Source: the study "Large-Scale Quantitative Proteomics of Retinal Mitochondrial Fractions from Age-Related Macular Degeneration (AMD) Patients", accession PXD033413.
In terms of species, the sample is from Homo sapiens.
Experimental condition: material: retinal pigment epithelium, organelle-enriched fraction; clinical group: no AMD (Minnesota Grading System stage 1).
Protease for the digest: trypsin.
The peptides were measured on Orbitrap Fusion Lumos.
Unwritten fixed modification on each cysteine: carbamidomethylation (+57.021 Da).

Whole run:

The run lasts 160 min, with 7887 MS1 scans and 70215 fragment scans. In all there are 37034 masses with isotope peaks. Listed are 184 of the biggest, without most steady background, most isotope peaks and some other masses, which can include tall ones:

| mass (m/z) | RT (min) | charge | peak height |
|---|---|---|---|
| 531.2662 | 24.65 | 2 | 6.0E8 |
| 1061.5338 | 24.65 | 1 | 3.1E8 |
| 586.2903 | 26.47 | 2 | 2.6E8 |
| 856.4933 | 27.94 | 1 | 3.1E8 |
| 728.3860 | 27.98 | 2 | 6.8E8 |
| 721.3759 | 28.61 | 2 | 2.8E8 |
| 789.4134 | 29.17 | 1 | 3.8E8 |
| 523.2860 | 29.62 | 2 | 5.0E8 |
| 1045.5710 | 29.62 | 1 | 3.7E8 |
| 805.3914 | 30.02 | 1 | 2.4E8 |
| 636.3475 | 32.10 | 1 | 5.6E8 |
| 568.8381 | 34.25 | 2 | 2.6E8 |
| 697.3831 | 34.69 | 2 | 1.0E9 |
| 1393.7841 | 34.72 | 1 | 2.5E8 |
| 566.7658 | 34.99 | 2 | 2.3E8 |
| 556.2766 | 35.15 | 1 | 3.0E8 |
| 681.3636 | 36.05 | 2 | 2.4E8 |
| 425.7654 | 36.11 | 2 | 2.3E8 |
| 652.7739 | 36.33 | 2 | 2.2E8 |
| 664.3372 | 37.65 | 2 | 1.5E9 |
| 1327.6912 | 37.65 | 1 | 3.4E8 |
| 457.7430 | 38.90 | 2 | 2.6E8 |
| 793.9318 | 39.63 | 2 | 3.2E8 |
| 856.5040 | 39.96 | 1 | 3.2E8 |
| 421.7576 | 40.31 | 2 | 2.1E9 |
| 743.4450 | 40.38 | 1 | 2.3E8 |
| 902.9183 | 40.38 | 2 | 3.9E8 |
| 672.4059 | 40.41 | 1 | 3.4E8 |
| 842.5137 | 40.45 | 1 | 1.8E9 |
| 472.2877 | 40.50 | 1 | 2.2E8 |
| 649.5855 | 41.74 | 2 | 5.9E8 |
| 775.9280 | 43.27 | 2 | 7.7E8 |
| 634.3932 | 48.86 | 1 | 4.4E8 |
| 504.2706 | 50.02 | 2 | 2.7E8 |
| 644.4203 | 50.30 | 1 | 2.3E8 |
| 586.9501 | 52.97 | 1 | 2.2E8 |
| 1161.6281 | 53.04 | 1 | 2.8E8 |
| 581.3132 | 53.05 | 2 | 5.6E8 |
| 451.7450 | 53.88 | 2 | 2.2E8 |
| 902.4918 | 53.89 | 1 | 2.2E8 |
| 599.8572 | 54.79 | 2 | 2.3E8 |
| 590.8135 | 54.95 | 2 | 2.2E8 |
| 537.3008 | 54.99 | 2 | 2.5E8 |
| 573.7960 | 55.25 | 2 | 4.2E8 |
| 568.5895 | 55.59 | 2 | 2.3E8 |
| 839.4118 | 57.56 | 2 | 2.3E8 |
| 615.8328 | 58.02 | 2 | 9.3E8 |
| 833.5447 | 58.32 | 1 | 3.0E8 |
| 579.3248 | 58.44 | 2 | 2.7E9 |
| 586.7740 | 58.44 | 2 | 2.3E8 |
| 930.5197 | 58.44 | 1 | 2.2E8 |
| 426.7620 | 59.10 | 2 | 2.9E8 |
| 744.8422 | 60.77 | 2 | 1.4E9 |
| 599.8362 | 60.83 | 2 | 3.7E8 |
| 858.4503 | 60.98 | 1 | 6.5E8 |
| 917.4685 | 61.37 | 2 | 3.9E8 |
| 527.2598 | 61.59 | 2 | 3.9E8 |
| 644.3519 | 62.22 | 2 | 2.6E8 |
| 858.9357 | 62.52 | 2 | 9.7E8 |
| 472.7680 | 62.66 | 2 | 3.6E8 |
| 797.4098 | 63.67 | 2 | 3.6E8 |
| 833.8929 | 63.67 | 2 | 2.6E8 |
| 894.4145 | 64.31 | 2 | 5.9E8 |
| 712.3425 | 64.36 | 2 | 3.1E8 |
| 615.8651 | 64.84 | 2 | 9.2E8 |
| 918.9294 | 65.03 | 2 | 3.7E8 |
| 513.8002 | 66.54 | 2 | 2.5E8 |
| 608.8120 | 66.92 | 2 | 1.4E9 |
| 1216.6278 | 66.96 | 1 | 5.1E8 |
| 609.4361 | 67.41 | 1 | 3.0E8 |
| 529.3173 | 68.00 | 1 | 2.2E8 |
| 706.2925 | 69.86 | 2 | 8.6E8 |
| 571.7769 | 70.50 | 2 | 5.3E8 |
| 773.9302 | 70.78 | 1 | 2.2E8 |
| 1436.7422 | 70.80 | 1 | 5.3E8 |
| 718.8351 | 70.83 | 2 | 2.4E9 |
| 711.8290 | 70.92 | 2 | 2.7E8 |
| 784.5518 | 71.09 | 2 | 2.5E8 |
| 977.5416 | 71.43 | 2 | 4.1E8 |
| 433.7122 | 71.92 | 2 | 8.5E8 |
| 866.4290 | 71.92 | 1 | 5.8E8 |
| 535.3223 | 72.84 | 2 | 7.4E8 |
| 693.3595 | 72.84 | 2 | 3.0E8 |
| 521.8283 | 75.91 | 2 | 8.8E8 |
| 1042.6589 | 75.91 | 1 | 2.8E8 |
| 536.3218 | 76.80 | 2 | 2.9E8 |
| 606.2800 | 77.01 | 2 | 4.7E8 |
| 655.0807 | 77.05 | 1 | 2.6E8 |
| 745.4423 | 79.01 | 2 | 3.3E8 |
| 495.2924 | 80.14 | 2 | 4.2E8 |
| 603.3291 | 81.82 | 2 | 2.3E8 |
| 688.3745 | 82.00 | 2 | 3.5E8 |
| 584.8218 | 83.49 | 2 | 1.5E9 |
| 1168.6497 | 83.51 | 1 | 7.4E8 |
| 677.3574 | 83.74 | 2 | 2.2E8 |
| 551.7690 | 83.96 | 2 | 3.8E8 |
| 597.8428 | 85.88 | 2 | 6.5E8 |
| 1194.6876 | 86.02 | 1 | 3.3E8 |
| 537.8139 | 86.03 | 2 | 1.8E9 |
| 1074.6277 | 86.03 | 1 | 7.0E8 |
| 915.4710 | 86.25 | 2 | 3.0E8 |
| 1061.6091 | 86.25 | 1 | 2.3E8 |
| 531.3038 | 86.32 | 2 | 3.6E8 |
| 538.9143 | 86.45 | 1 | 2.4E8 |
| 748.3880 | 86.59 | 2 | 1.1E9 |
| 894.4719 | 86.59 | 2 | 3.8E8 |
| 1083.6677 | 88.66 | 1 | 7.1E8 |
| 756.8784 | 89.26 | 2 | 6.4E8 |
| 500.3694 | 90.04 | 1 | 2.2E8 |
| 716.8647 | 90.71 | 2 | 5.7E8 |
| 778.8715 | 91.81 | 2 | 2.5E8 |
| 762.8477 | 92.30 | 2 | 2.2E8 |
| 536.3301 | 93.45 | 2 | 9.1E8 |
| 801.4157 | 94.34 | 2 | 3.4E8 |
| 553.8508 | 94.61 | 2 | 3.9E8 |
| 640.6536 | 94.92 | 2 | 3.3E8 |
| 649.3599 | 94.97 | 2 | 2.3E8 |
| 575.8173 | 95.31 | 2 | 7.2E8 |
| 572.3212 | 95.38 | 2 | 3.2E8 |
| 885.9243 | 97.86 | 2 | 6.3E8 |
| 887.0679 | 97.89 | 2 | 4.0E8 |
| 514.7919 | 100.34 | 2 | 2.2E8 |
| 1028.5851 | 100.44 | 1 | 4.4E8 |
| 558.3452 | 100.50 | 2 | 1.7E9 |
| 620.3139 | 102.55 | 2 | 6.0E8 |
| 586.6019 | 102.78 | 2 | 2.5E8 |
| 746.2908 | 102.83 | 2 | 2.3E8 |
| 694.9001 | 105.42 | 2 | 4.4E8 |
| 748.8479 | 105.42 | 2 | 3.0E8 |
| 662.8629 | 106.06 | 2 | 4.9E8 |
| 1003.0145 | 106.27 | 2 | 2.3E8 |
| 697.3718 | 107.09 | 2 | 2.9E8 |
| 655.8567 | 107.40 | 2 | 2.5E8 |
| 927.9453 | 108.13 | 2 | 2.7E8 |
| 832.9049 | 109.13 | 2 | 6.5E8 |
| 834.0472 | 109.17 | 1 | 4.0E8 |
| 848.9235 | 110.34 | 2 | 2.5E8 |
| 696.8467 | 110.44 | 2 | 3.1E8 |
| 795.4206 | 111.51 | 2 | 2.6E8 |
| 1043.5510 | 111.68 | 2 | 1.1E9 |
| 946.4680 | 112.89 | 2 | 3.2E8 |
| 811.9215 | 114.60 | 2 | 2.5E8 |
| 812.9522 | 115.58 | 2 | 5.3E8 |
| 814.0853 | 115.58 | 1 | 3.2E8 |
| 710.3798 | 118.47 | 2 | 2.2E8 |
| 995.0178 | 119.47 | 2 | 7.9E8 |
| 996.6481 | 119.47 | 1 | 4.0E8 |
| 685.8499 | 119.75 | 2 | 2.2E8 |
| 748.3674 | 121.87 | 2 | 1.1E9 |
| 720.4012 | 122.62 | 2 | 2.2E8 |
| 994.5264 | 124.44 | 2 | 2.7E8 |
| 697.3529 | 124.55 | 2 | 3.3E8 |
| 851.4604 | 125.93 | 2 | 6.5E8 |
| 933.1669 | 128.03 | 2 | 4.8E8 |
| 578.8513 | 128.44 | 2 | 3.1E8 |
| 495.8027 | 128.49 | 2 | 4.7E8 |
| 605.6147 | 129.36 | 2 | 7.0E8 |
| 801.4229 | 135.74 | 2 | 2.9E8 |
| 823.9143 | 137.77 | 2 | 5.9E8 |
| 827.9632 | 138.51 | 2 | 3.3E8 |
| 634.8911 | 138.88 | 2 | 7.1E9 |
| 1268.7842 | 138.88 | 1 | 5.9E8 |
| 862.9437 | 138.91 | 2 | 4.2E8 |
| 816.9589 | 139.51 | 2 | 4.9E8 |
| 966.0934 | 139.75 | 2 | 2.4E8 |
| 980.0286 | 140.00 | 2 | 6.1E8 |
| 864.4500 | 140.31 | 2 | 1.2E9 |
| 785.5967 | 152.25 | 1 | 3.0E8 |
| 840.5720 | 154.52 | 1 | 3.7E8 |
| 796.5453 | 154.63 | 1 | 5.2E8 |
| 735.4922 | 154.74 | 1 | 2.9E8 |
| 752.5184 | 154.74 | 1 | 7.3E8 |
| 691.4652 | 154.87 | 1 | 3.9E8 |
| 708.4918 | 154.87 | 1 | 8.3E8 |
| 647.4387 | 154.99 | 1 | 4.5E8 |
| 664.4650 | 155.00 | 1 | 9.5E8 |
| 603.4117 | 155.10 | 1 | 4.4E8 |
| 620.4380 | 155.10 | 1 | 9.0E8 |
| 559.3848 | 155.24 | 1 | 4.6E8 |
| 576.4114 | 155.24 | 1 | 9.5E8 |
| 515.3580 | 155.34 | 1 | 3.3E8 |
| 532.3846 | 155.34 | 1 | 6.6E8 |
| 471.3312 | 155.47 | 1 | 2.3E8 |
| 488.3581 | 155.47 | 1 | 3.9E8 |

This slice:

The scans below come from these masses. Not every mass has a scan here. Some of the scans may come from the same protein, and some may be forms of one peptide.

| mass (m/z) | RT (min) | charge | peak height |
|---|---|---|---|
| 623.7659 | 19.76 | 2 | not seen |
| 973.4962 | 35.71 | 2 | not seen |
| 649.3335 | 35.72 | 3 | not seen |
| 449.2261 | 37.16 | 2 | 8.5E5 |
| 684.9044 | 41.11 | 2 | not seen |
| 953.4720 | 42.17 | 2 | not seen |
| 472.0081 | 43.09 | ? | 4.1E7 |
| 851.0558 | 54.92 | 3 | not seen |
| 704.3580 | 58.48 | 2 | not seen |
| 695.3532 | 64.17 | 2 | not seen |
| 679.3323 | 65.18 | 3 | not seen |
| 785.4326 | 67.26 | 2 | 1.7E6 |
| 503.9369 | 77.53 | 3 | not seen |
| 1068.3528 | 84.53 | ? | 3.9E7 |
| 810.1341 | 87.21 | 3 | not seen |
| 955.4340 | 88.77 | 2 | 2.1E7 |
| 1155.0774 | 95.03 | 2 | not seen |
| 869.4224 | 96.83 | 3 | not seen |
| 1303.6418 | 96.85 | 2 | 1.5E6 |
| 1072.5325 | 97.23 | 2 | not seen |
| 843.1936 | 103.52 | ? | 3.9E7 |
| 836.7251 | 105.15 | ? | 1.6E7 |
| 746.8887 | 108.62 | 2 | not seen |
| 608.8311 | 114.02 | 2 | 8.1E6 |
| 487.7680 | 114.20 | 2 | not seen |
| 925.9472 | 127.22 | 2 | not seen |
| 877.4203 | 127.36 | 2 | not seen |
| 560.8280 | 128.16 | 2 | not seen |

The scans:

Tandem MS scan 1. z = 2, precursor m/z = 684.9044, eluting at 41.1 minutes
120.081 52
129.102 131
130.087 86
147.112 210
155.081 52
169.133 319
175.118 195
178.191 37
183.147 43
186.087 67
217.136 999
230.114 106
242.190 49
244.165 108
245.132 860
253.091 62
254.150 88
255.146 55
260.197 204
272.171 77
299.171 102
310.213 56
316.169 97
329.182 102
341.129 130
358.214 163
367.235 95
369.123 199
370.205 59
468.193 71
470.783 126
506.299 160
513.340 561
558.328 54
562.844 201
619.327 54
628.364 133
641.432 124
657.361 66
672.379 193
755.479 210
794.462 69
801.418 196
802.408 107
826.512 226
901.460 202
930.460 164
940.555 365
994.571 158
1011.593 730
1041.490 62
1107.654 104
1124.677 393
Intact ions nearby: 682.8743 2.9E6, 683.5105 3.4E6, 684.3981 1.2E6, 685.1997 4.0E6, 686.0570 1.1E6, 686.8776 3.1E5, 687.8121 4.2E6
Proposed peptide: IMIANANKPGVLK
Posterior probability: 0.99
Runners-up: n/a
Source protein: Calmegin (CLGN, O14967)
Marked peaks:
y1-H2O: 129.102
y1-NH3: 130.087
y1: 147.112
internal PG: 155.081
internal AN: 186.087
a2: 217.136
b2: 245.132
internal PGV: 254.150
y2: 260.197
internal IAN: 299.171
internal MIA: 316.169
b3: 358.214
internal PGVL: 367.235
internal IANA: 370.205
y9++: 470.783
y10++: 506.299
y5: 513.340
y11++: 562.844
y12++: 628.364
y6: 641.432
y7: 755.479
y8: 826.512
y9: 940.555
y10-NH3: 994.571
y10: 1011.593
y11-NH3: 1107.654
y11: 1124.677

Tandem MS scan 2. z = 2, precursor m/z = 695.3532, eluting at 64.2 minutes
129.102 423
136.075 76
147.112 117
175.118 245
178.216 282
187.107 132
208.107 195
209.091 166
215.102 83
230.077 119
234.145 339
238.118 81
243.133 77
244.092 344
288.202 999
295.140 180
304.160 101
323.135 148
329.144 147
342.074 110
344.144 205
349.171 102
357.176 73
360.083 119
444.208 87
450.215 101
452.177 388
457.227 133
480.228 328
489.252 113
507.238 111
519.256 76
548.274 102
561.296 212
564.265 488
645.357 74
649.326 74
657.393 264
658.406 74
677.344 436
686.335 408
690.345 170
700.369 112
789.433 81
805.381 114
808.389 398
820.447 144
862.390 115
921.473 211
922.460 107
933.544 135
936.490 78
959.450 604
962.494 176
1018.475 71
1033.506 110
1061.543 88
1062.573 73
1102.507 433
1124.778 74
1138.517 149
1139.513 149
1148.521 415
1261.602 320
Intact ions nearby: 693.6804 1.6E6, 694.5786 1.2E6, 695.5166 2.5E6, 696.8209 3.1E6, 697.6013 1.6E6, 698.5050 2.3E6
Proposed peptide: KLDD[-18.0106]FVETGDIR
Posterior probability: 0.80
Runners-up: KLD[-18.0106]DFVETGDIR (0.10)
Source protein: Lysosome membrane protein 2 (SCARB2, Q14108)
Marked peaks (top candidate):
y1: 175.118
y2: 288.202
b8-NH3++: 457.227
y5: 561.296
p-H2O++: 686.335
y6: 690.345
b6: 700.369
y8: 936.490
y9: 1033.506
b10: 1102.507
y10: 1148.521
y11: 1261.602

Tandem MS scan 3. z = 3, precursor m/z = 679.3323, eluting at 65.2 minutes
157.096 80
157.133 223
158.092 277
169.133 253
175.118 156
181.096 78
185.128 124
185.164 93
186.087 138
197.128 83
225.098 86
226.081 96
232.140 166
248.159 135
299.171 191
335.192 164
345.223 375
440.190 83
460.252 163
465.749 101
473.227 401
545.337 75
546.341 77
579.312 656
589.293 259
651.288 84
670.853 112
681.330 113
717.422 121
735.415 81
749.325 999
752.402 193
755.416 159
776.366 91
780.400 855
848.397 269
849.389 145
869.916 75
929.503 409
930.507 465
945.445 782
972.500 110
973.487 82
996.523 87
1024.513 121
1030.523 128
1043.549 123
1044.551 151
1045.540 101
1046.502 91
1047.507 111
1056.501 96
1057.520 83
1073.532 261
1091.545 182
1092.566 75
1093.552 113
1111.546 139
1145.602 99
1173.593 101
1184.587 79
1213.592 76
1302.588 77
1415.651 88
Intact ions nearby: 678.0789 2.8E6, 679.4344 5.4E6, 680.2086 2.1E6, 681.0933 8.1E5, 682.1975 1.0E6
Proposed peptide: NALVSHLD[-18.0106]GTTPVCEDIGR
Posterior probability: 0.50
Runners-up: NALVSHLDGT[-18.0106]TPVCEDIGR (0.35); another sequence or form (0.15)
Source protein: Cytochrome b-c1 complex subunit 1, mitochondrial (UQCRC1, P31930)
Marked peaks (top candidate):
internal AL-CO: 157.133
a2: 158.092
internal PV-CO: 169.133
y1: 175.118
internal AL: 185.128
b2: 186.087
internal PV: 197.128
internal SH: 225.098
y2: 232.140
b3: 299.171
y3: 345.223
y4: 460.252
y8++: 473.227
y5: 589.293
y12++: 651.288
b7: 735.415
y6: 749.325
y14++: 776.366
y7: 848.397
y8: 945.445
b10-H2O: 972.500
y9: 1046.502
y9 isotope: 1047.507
b11-H2O: 1073.532
b11: 1091.545

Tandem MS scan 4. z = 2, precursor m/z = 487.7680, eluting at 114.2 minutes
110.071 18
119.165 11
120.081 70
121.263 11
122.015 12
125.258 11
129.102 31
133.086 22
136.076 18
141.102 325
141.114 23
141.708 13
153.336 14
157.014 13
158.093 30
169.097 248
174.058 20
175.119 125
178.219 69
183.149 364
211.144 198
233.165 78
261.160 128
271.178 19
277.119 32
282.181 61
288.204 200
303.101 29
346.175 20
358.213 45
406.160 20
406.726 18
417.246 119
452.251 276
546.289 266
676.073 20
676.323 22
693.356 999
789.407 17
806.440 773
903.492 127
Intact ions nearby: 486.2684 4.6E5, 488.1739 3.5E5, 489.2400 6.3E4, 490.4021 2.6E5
Proposed peptide: APLFEELR
Posterior probability: 0.99
Runners-up: n/a
Source protein: Ragulator complex protein LAMTOR3 (LAMTOR3, Q9UHA4)
Marked peaks:
immonium F: 120.081
a2: 141.102
y1-NH3: 158.093
b2: 169.097
y1: 175.119
internal PL-CO: 183.149
internal PL: 211.144
internal LF-CO: 233.165
internal LF: 261.160
y2-NH3: 271.178
internal FE: 277.119
b3: 282.181
y2: 288.204
internal PLF: 358.213
internal FEE: 406.160
y3: 417.246
y7++: 452.251
y4: 546.289
y5-NH3: 676.323
y5: 693.356
y6-NH3: 789.407
y6: 806.440
y7: 903.492

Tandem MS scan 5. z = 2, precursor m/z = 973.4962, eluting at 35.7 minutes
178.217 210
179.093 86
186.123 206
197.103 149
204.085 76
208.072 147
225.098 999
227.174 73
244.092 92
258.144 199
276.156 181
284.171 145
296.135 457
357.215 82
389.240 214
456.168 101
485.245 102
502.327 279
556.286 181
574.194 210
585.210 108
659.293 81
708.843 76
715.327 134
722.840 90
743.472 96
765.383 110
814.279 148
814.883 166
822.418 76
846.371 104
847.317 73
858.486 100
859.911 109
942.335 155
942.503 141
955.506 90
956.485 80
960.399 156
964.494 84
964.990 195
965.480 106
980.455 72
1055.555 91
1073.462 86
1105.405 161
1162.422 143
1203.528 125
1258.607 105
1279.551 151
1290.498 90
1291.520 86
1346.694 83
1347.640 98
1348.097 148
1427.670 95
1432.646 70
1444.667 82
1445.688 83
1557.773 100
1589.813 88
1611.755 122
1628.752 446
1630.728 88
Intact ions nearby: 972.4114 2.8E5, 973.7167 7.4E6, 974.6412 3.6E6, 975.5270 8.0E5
Proposed peptide: KVENEDMNKDQILLEK
Posterior probability: 0.99
Runners-up: n/a
Source protein: Septin-2 (SEPTIN2, Q15019)
Marked peaks:
y2-H2O: 258.144
y2: 276.156
b3: 357.215
y3: 389.240
y4: 502.327
b6: 715.327
b12++: 722.840
y6: 743.472
b7: 846.371
y7: 858.486
y14++: 859.911
b8: 960.399
p-H2O++: 964.494
p-NH3++: 964.990
b10: 1203.528
y11: 1346.694
b12-NH3: 1427.670
b12: 1444.667
b13: 1557.773
y13: 1589.813
Likely co-fragmented peptide: SHACENDQYGKPGGCSDICLLANSHK, charge 3, m/z 973.42; its peaks: b2 225.098, y2 284.171, b3 296.135, b4 456.168, y4 485.245, y5 556.286, b5 585.210, b7 814.279, b8 942.335, b9 1105.405, b10 1162.422, y15 1628.752

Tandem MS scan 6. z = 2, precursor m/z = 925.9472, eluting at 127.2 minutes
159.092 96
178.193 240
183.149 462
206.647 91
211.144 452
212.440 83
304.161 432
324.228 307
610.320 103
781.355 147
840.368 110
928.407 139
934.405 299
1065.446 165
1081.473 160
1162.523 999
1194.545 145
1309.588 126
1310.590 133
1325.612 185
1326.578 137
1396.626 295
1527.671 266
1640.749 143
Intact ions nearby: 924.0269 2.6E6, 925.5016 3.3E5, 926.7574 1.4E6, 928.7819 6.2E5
Proposed peptide: PIIMSFPHFYQADER
Posterior probability: 0.99
Runners-up: n/a
Source protein: Lysosome membrane protein 2 (SCARB2, Q14108)
Marked peaks:
a2: 183.149
b2: 211.144
y2: 304.161
b3: 324.228
y6: 781.355
y7: 928.407
y9: 1162.523
y10: 1309.588
y10 isotope: 1310.590
y11: 1396.626
y12: 1527.671
y13: 1640.749

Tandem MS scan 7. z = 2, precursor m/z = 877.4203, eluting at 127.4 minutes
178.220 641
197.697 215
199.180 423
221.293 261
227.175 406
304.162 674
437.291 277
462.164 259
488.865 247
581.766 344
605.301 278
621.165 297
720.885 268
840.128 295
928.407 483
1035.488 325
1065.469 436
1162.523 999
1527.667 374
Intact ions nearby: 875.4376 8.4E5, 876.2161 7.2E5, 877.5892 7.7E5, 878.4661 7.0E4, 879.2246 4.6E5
Relative to scan 6, this peptide measures about 97.05 Da lighter. The peaks in common include scan 6's y2, y7, y9 and y12. Moved by the same mass: that scan's b3 to 227.175 (b2 here).
Proposed peptide: IIMSFPHFYQADER
Posterior probability: 0.90
Runners-up: n/a
Source protein: Lysosome membrane protein 2 (SCARB2, Q14108)
Marked peaks:
a2: 199.180
b2: 227.175
y2: 304.162
y9++: 581.766
y7: 928.407
y8: 1065.469
y9: 1162.523
y12: 1527.667

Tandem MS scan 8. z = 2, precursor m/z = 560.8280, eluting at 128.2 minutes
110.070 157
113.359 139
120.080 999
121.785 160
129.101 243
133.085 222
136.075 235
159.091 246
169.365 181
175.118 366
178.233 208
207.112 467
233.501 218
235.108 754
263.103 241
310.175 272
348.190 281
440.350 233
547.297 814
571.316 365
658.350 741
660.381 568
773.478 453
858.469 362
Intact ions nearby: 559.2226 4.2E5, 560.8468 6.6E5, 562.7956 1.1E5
Proposed peptide: SFLILPFQR
Posterior probability: 0.50
Runners-up: SFLLLPFQR (0.50)
Source protein: Rho guanine nucleotide exchange factor 19 (ARHGEF19, Q8IW93) (or a close relative)
Marked peaks (top candidate):
immonium F: 120.080
y1: 175.118
a2: 207.112
b2: 235.108
b3: 348.190
y4: 547.297
y5: 660.381

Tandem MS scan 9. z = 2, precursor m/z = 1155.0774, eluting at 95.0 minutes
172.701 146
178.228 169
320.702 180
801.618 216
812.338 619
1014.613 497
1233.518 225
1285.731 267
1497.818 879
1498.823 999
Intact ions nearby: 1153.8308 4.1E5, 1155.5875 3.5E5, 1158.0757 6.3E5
Proposed peptide: [-17.0265]-QTEEGGNLPDAAEPDIISTIKK
Posterior probability: 0.60
Runners-up: another sequence or form (0.40)
Source protein: Transient receptor potential cation channel subfamily M member 7 (TRPM7, Q96QT4), if the peptide is right
Marked peaks:
b8: 812.338
y9: 1014.613
y12: 1285.731
y14: 1497.818
y14 isotope: 1498.823

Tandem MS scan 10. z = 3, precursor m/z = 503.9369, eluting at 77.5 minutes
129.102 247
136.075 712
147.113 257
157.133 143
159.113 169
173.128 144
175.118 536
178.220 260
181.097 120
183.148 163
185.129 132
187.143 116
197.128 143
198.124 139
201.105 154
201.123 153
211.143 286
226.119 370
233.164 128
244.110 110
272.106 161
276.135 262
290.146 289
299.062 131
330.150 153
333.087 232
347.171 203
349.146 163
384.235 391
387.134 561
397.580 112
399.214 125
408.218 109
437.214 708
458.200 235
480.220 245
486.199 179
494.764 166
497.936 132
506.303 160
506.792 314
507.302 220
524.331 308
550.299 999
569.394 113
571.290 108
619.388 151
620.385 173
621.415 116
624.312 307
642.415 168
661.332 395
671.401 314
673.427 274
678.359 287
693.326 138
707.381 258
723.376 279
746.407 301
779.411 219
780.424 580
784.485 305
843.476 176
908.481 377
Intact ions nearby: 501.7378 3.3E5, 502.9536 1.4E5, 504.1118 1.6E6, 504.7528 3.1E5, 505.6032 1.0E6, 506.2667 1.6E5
Proposed peptide: QGPTNPMLFHLVR
Posterior probability: 0.90
Runners-up: n/a
Source protein: Transient receptor potential cation channel subfamily M member 7 (TRPM7, Q96QT4)
Marked peaks:
y1: 175.118
y6-NH3++: 384.235
b5-H2O: 480.220
p-H2O+++: 497.936
y8++: 506.792
y4-NH3: 507.302
y4: 524.331
y5: 671.401
y6: 784.485

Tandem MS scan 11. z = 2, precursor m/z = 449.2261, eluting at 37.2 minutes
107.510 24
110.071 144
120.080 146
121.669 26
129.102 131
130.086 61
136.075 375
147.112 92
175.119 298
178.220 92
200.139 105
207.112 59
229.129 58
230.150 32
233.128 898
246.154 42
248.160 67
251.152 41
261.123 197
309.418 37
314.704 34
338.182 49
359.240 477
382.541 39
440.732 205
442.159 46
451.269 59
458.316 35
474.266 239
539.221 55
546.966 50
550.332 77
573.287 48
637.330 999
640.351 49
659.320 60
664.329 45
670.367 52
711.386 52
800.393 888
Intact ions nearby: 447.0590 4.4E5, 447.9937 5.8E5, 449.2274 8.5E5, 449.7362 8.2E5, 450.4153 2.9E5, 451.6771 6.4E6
Proposed peptide: PYYDIAR
Posterior probability: 0.99
Runners-up: n/a
Source protein: Rho GTPase-activating protein 1 (ARHGAP1, Q07960)
Marked peaks:
immonium Y: 136.075
y1: 175.119
y2-NH3: 229.129
a2: 233.128
y2: 246.154
b2: 261.123
y3: 359.240
internal YYD: 442.159
y4: 474.266
y5: 637.330
y6: 800.393

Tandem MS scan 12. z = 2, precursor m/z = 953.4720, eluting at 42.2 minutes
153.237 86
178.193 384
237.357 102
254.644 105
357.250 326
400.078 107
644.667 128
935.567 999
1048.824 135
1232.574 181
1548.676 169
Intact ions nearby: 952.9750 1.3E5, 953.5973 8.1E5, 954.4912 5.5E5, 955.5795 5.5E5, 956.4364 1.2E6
Proposed peptide: not identified

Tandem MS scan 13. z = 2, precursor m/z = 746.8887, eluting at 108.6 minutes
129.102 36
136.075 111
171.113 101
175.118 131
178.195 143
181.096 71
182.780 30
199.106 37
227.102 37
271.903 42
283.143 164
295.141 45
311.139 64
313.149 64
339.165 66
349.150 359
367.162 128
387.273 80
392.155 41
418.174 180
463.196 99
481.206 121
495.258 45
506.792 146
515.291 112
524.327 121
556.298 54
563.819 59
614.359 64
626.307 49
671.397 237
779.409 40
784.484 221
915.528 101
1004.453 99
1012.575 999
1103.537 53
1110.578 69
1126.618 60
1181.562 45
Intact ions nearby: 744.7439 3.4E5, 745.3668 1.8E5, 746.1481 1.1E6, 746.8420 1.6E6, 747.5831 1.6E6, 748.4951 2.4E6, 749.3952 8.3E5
Relative to scan 10, this peptide measures about 17.03 Da lighter. The peaks in common include that scan's y1, y4, y5, y6 and y8++.
Proposed peptide: [-17.0265]-QGPTNPMLFHLVR
Posterior probability: 0.99
Runners-up: n/a
Source protein: Transient receptor potential cation channel subfamily M member 7 (TRPM7, Q96QT4)
Marked peaks:
internal PT-CO: 171.113
y1: 175.118
internal PT-H2O: 181.096
internal PT: 199.106
internal PTN-H2O: 295.141
internal PTN: 313.149
a4: 339.165
b4-H2O: 349.150
b4: 367.162
y3: 387.273
b5-H2O: 463.196
b5: 481.206
y8++: 506.792
y4: 524.327
y9++: 563.819
y5: 671.397
y6: 784.484
y7: 915.528
y8: 1012.575
y9: 1126.618

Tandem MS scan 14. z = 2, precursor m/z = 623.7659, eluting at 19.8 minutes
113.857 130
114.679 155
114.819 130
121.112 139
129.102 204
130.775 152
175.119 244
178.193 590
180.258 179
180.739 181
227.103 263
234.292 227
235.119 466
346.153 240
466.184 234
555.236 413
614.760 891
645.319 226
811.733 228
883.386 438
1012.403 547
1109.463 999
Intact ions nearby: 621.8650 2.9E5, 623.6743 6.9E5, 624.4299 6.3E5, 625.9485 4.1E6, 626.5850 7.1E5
Proposed peptide: HPEYQEQCR
Posterior probability: 0.99
Runners-up: n/a
Source protein: Cytochrome P450 4F11 (CYP4F11, Q9HBI6)
Marked peaks:
y1: 175.119
internal PE: 227.103
b2: 235.119
b3-H2O: 346.153
y8++: 555.236
p-H2O++: 614.760
y6: 883.386
y7: 1012.403
y8: 1109.463

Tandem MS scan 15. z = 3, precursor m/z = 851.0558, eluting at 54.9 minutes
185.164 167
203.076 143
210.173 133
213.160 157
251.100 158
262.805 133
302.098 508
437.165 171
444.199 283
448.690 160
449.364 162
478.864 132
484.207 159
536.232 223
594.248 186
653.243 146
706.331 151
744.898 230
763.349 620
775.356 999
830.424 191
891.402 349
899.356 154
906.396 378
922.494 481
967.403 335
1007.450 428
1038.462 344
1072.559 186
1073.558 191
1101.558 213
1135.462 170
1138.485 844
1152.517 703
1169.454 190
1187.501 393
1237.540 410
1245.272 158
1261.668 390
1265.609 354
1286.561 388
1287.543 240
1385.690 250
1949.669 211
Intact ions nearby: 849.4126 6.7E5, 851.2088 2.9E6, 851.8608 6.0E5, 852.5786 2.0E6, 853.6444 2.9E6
Proposed peptide: HTEQSPTDAYGVINFQGGSHSYR
Posterior probability: 0.90
Runners-up: n/a
Source protein: Transient receptor potential cation channel subfamily M member 7 (TRPM7, Q96QT4)
Marked peaks:
b8++: 448.690
b9++: 484.207
b11++: 594.248
y6: 706.331
y7: 763.349
y8: 891.402
b9: 967.403
y9: 1038.462
y10: 1152.517
b11: 1187.501
y11: 1265.609
b12: 1286.561
Likely co-fragmented peptide: GEDYVMTMPYAHCK, charge 2, m/z 851.36; its peaks: b3 302.098, y3 444.199, y6 775.356, y7 906.396, y9 1138.485

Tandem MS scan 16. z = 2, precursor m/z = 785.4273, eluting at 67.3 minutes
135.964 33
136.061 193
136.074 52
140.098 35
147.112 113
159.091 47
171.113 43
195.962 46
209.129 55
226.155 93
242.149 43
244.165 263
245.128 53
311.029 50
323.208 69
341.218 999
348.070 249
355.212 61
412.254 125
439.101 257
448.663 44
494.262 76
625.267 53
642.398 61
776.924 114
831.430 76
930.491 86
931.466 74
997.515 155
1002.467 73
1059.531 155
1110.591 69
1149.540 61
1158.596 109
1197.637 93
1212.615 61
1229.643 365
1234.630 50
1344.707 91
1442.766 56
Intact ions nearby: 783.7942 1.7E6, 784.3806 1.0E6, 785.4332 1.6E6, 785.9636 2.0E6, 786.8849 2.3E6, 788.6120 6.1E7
Proposed peptide: KPFSIEEVEVAPPK
Posterior probability: 0.99
Runners-up: n/a
Source protein: Alcohol dehydrogenase 1A (ADH1A, P07327) (or a close relative)
Marked peaks:
y1: 147.112
internal VA: 171.113
b2-NH3: 209.129
b2: 226.155
y2: 244.165
internal PF: 245.128
y3-H2O: 323.208
y3: 341.218
b3-H2O: 355.212
y4: 412.254
p-NH3++: 776.924
b7: 831.430
b8: 930.491
y9: 997.515
b9: 1059.531
y10: 1110.591
b10: 1158.596
y11: 1197.637
b11-NH3: 1212.615
b11: 1229.643
y12: 1344.707

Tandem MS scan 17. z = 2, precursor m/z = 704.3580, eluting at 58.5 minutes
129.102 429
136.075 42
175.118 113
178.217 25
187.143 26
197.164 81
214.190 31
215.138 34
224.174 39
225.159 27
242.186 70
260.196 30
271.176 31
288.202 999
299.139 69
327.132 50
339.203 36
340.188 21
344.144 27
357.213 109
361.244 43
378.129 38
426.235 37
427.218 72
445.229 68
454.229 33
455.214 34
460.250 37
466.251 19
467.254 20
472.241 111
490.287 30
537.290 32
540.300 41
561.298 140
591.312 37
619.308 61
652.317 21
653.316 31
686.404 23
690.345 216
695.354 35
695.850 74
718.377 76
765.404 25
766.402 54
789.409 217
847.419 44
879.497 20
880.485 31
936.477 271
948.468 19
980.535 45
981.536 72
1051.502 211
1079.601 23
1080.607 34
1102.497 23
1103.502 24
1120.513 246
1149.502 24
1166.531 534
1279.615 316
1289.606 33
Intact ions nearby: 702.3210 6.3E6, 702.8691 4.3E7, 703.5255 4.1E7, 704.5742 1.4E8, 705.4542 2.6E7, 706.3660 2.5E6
Proposed peptide: KLDDFVETGDIR
Posterior probability: 0.99
Runners-up: n/a
Source protein: Lysosome membrane protein 2 (SCARB2, Q14108)
Marked peaks:
y1: 175.118
a2: 214.190
b2-H2O: 224.174
b2-NH3: 225.159
b2: 242.186
y2-NH3: 271.176
y2: 288.202
b3-H2O: 339.203
b3-NH3: 340.188
internal LDD: 344.144
b3: 357.213
internal DDF: 378.129
b4-H2O: 454.229
b4-NH3: 455.214
y4: 460.250
b4: 472.241
y5: 561.298
a5: 591.312
b5: 619.308
y6: 690.345
p-H2O++: 695.354
p-NH3++: 695.850
b6: 718.377
y7: 789.409
b7: 847.419
y8: 936.477
b8: 948.468
y9: 1051.502
b10-H2O: 1102.497
b10-H2O isotope: 1103.502
b10: 1120.513
y10-NH3: 1149.502
y10: 1166.531
y11: 1279.615
Likely co-fragmented peptide: YYVTIIDAPGHR, charge 2, m/z 702.87; its peaks: b2 327.132, y4 466.251, y5 537.290, y6 652.317, y7 765.404

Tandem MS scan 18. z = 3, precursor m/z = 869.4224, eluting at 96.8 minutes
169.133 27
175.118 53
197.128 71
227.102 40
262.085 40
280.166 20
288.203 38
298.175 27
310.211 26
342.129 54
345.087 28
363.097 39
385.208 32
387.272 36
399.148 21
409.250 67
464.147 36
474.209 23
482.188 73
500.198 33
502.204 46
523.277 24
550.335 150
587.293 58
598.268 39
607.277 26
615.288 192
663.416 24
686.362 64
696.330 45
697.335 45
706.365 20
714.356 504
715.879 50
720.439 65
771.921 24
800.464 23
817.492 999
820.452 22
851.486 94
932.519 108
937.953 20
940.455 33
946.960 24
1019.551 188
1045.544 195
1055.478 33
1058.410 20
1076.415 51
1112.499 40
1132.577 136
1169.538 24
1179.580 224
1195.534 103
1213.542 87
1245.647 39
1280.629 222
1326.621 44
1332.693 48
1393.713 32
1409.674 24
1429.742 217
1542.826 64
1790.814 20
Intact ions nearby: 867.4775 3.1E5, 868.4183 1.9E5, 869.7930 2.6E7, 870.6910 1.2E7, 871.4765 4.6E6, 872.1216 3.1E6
Proposed peptide: YNSHLVPEDGTLTCSDPGIYVLR
Posterior probability: 0.99
Runners-up: n/a
Source protein: SEC14-like protein 2 (SEC14L2, O76054)
Marked peaks:
y1: 175.118
internal PE: 227.102
internal TC: 262.085
y2: 288.203
internal PED: 342.129
internal CSD-H2O: 345.087
internal CSD: 363.097
y3: 387.272
internal PEDG: 399.148
y7++: 409.250
internal TCSD: 464.147
a4: 474.209
internal PEDGT: 500.198
b4: 502.204
y4: 550.335
a5: 587.293
b11++: 607.277
b5: 615.288
y5: 663.416
a6: 686.362
b6-NH3: 697.335
b6: 714.356
y6: 720.439
y7-NH3: 800.464
y7: 817.492
y8: 932.519
y17-H2O++: 937.953
b8: 940.455
y17++: 946.960
y9: 1019.551
b9: 1055.478
b10: 1112.499
y10: 1179.580
b11-H2O: 1195.534
b11: 1213.542
y11: 1280.629
b12: 1326.621
y12: 1393.713
b13-H2O: 1409.674
Likely co-fragmented peptide: VPLPSLSPTMQAGTIAR, charge 2, m/z 869.98; its peaks: b2 197.128, b3 310.211, y10 1045.544, y11 1132.577, y13 1332.693, y14 1429.742, y15 1542.826

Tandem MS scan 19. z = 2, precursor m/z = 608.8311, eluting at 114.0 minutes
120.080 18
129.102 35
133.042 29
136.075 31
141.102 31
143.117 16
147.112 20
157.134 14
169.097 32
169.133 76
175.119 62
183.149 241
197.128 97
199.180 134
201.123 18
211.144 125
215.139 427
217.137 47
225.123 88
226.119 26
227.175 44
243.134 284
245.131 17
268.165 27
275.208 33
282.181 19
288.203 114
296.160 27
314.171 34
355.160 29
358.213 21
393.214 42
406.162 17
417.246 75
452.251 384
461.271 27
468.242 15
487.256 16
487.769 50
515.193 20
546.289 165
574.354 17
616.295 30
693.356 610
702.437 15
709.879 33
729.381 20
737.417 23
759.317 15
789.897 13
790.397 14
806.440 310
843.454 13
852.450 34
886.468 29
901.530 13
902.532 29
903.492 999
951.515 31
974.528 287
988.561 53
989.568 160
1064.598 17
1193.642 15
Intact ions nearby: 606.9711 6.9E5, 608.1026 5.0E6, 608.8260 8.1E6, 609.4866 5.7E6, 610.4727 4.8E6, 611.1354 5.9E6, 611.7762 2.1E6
Against scan 4, the neutral mass is about 242.13 Da heavier. Recurring here: scan 4's y1, y2, y3, y4, y5, y6, y7 and y7++.
Proposed peptide: ELAPLFEELR
Posterior probability: 0.99
Runners-up: n/a
Source protein: Ragulator complex protein LAMTOR3 (LAMTOR3, Q9UHA4)
Marked peaks:
immonium F: 120.080
internal AP-CO: 141.102
internal AP: 169.097
y1: 175.119
internal PL-CO: 183.149
internal PL: 211.144
a2: 215.139
b2-H2O: 225.123
b2: 243.134
internal LAP: 282.181
y2: 288.203
b3-H2O: 296.160
b3: 314.171
internal PLF: 358.213
b4-H2O: 393.214
internal FEE: 406.162
y3: 417.246
y7++: 452.251
internal PLFE: 487.256
y8++: 487.769
y4: 546.289
internal PLFEE: 616.295
y5: 693.356
internal PLFEEL: 729.381
y6: 806.440
y7-NH3: 886.468
y7: 903.492
y8: 974.528
Likely co-fragmented peptide: LMCPQEIVDYIADKK, charge 3, m/z 608.31; its peaks: y1 147.112, b2 245.131, y2 275.208, y4 461.271, y5 574.354, y6 737.417, b6 759.317, y7 852.450, y8 951.515, y9 1064.598, y10 1193.642

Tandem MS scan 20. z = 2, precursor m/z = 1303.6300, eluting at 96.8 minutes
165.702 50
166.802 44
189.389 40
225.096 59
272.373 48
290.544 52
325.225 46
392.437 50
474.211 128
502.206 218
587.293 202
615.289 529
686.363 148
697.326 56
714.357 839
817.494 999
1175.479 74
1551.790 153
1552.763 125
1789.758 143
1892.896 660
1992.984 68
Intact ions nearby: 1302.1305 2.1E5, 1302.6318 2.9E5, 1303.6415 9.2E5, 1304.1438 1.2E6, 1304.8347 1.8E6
Same neutral mass as scan 18, at another charge and at about the same time. The peaks in common include scan 18's b4, b5, b6 and y7.
Proposed peptide: YNSHLVPEDGTLTCSDPGIYVLR
Posterior probability: 0.60
Runners-up: another sequence or form (0.40)
Source protein: SEC14-like protein 2 (SEC14L2, O76054), if the peptide is right
Marked peaks:
internal SH: 225.096
a4: 474.211
b4: 502.206
a5: 587.293
b5: 615.289
a6: 686.363
b6-NH3: 697.326
b6: 714.357
y7: 817.494
y14: 1551.790
b16: 1789.758
y17: 1892.896

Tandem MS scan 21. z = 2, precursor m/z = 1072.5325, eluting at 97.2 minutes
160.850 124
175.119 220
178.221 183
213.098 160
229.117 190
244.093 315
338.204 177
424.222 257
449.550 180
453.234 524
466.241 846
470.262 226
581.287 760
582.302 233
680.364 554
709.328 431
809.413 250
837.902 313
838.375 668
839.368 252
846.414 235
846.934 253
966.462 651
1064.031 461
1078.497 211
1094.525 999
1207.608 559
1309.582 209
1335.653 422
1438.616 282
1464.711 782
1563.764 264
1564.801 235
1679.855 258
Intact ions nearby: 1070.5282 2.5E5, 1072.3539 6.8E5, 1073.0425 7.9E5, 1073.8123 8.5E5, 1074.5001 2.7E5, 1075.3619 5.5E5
Proposed peptide: [-17.0265]-QLLDQVEQIQKEQDYQR
Posterior probability: 0.99
Runners-up: n/a
Source protein: Transmembrane emp24 domain-containing protein 4 (TMED4, Q7Z7H5)
Marked peaks:
y1: 175.119
internal LD: 229.117
internal DQ: 244.093
b3: 338.204
b4: 453.234
y3: 466.241
internal LLDQ: 470.262
b5: 581.287
b6: 680.364
y5: 709.328
b7: 809.413
y13-NH3++: 837.902
y6: 838.375
y13++: 846.414
y7: 966.462
p-NH3++: 1064.031
y8: 1094.525
y9: 1207.608
y10: 1335.653
y11: 1464.711
y12: 1563.764

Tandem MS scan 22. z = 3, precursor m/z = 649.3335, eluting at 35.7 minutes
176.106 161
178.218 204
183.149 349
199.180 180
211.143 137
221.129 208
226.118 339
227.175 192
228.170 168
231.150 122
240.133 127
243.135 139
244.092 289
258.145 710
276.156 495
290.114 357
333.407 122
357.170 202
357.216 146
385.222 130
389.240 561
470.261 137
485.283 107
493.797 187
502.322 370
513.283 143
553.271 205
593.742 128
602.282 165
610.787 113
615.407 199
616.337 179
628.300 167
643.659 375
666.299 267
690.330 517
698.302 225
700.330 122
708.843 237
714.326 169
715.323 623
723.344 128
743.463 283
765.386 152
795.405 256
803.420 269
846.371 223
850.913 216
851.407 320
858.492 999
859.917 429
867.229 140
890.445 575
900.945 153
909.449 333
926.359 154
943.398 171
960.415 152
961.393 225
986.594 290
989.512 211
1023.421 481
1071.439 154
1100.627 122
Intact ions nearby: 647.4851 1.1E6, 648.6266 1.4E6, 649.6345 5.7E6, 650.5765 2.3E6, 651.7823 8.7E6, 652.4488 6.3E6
The same neutral mass as scan 5, in a different charge state and at about the same time. Recurring here: that scan's b7, b8, y2, y3, y4, y6, y7 and y14++.
Proposed peptide: KVENEDMNKDQILLEK
Posterior probability: 0.99
Runners-up: n/a
Source protein: Septin-2 (SEPTIN2, Q15019)
Marked peaks:
internal IL-CO: 199.180
b2-NH3: 211.143
internal IL: 227.175
b2: 228.170
internal LE: 243.135
internal EN: 244.092
y2-H2O: 258.145
y2: 276.156
b3: 357.216
y3: 389.240
internal DQIL: 470.261
y8-NH3++: 485.283
y8++: 493.797
y4: 502.322
y5: 615.407
y10++: 616.337
p-NH3+++: 643.659
b11++: 666.299
b6-NH3: 698.302
b12-NH3++: 714.326
b6: 715.323
y6: 743.463
y13++: 795.405
b7: 846.371
y14-H2O++: 850.913
y14-NH3++: 851.407
y7: 858.492
y14++: 859.917
y15-NH3++: 900.945
y15++: 909.449
b8-NH3: 943.398
b8: 960.415
y8: 986.594
y9: 1100.627
Likely co-fragmented peptide: GSYVSIHSSGFR, charge 2, m/z 648.82; its peaks: y5 553.271, y6 690.330, y7 803.420, y8 890.445, y9 989.512

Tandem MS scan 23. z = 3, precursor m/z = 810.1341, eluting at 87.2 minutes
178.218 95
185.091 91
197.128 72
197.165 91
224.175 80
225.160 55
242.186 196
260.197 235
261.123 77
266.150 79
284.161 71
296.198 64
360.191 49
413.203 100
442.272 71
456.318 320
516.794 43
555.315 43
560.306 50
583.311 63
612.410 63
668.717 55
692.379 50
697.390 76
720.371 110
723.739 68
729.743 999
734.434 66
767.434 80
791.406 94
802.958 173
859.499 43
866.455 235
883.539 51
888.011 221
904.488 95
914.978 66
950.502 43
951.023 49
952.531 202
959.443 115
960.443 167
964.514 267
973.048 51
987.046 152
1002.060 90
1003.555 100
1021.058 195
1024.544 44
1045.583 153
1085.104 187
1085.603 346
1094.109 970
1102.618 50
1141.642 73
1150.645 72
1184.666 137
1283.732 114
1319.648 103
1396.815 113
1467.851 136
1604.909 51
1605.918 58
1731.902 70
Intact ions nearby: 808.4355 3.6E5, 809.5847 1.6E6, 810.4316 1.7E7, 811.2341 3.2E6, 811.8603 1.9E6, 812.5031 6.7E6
Proposed peptide: KLPSVEGLHAIVVSDRDGVPVIK
Posterior probability: 0.99
Runners-up: n/a
Source protein: Ragulator complex protein LAMTOR3 (LAMTOR3, Q9UHA4)
Marked peaks:
internal PS: 185.091
internal VP: 197.128
b2-H2O: 224.175
b2-NH3: 225.160
b2: 242.186
y2: 260.197
internal PSV-H2O: 266.150
internal PSV: 284.161
internal VPV: 296.198
internal PSVE: 413.203
y8++: 442.272
y4: 456.318
b10++: 516.794
internal PSVEGL: 583.311
y6: 612.410
y20+++: 697.390
y21+++: 729.743
y14++: 734.434
y22+++: 767.434
y15++: 802.958
y16++: 859.499
y8: 883.539
y17++: 888.011
y18++: 952.531
b19++: 987.046
y19++: 1002.060
y20++: 1045.583
b21++: 1085.104
y10: 1085.603
y21++: 1094.109
b22++: 1141.642
y22++: 1150.645
y11: 1184.666
y12: 1283.732
y13: 1396.815
y14: 1467.851
y15: 1604.909
y15 isotope: 1605.918

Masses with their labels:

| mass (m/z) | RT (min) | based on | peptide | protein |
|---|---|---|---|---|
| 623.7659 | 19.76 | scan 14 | HPEYQEQCR | CYP4F11 |
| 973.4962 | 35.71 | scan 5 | KVENEDMNKDQILLEK | SEPTIN2 |
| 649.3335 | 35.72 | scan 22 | KVENEDMNKDQILLEK | SEPTIN2 |
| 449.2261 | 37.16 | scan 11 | PYYDIAR | ARHGAP1 |
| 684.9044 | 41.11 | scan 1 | IMIANANKPGVLK | CLGN |
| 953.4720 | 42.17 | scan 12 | unlabelled | - |
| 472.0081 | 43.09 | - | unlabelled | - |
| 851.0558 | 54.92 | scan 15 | HTEQSPTDAYGVINFQGGSHSYR | TRPM7 |
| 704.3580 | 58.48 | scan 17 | KLDDFVETGDIR | SCARB2 |
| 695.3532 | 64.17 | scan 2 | KLDD[-18.0106]FVETGDIR (site uncertain) | SCARB2 |
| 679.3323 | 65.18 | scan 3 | NALVSHLD[-18.0106]GTTPVCEDIGR (site uncertain) | UQCRC1 |
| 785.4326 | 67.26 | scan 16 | KPFSIEEVEVAPPK | ADH1A (or a close relative) |
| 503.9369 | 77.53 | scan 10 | QGPTNPMLFHLVR | TRPM7 |
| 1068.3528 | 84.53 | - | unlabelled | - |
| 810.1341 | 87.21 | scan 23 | KLPSVEGLHAIVVSDRDGVPVIK | LAMTOR3 |
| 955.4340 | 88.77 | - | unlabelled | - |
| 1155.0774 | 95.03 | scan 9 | [-17.0265]-QTEEGGNLPDAAEPDIISTIKK (uncertain) | TRPM7, if the peptide is right |
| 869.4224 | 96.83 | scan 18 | YNSHLVPEDGTLTCSDPGIYVLR | SEC14L2 |
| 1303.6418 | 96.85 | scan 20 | YNSHLVPEDGTLTCSDPGIYVLR (uncertain) | SEC14L2, if the peptide is right |
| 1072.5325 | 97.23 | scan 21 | [-17.0265]-QLLDQVEQIQKEQDYQR | TMED4 |
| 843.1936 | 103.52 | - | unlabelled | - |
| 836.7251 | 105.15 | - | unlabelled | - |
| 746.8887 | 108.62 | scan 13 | [-17.0265]-QGPTNPMLFHLVR | TRPM7 |
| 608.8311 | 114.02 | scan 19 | ELAPLFEELR | LAMTOR3 |
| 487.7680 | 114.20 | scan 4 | APLFEELR | LAMTOR3 |
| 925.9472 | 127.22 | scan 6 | PIIMSFPHFYQADER | SCARB2 |
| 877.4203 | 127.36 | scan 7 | IIMSFPHFYQADER | SCARB2 |
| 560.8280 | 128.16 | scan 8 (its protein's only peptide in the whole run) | SFLILPFQR (I or L uncertain) | ARHGEF19 (or a close relative) (rests on one peptide) |

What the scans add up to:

- Scans 2, 6, 7 and 17: 3 peptides of Lysosome membrane protein 2 (SCARB2, Q14108). These scans cover residues 334-348 and 391-402 of its 478 residues.
- Scans 4, 19 and 23: 3 peptides of Ragulator complex protein LAMTOR3 (LAMTOR3, Q9UHA4). These scans cover residues 12-34 and 109-118 of its 124 residues.
- Scans 10, 13 and 15: 2 peptides of Transient receptor potential cation channel subfamily M member 7 (TRPM7, Q96QT4). These scans cover residues 83-105 and 482-494 of its 1865 residues. Scan 9 may belong here too.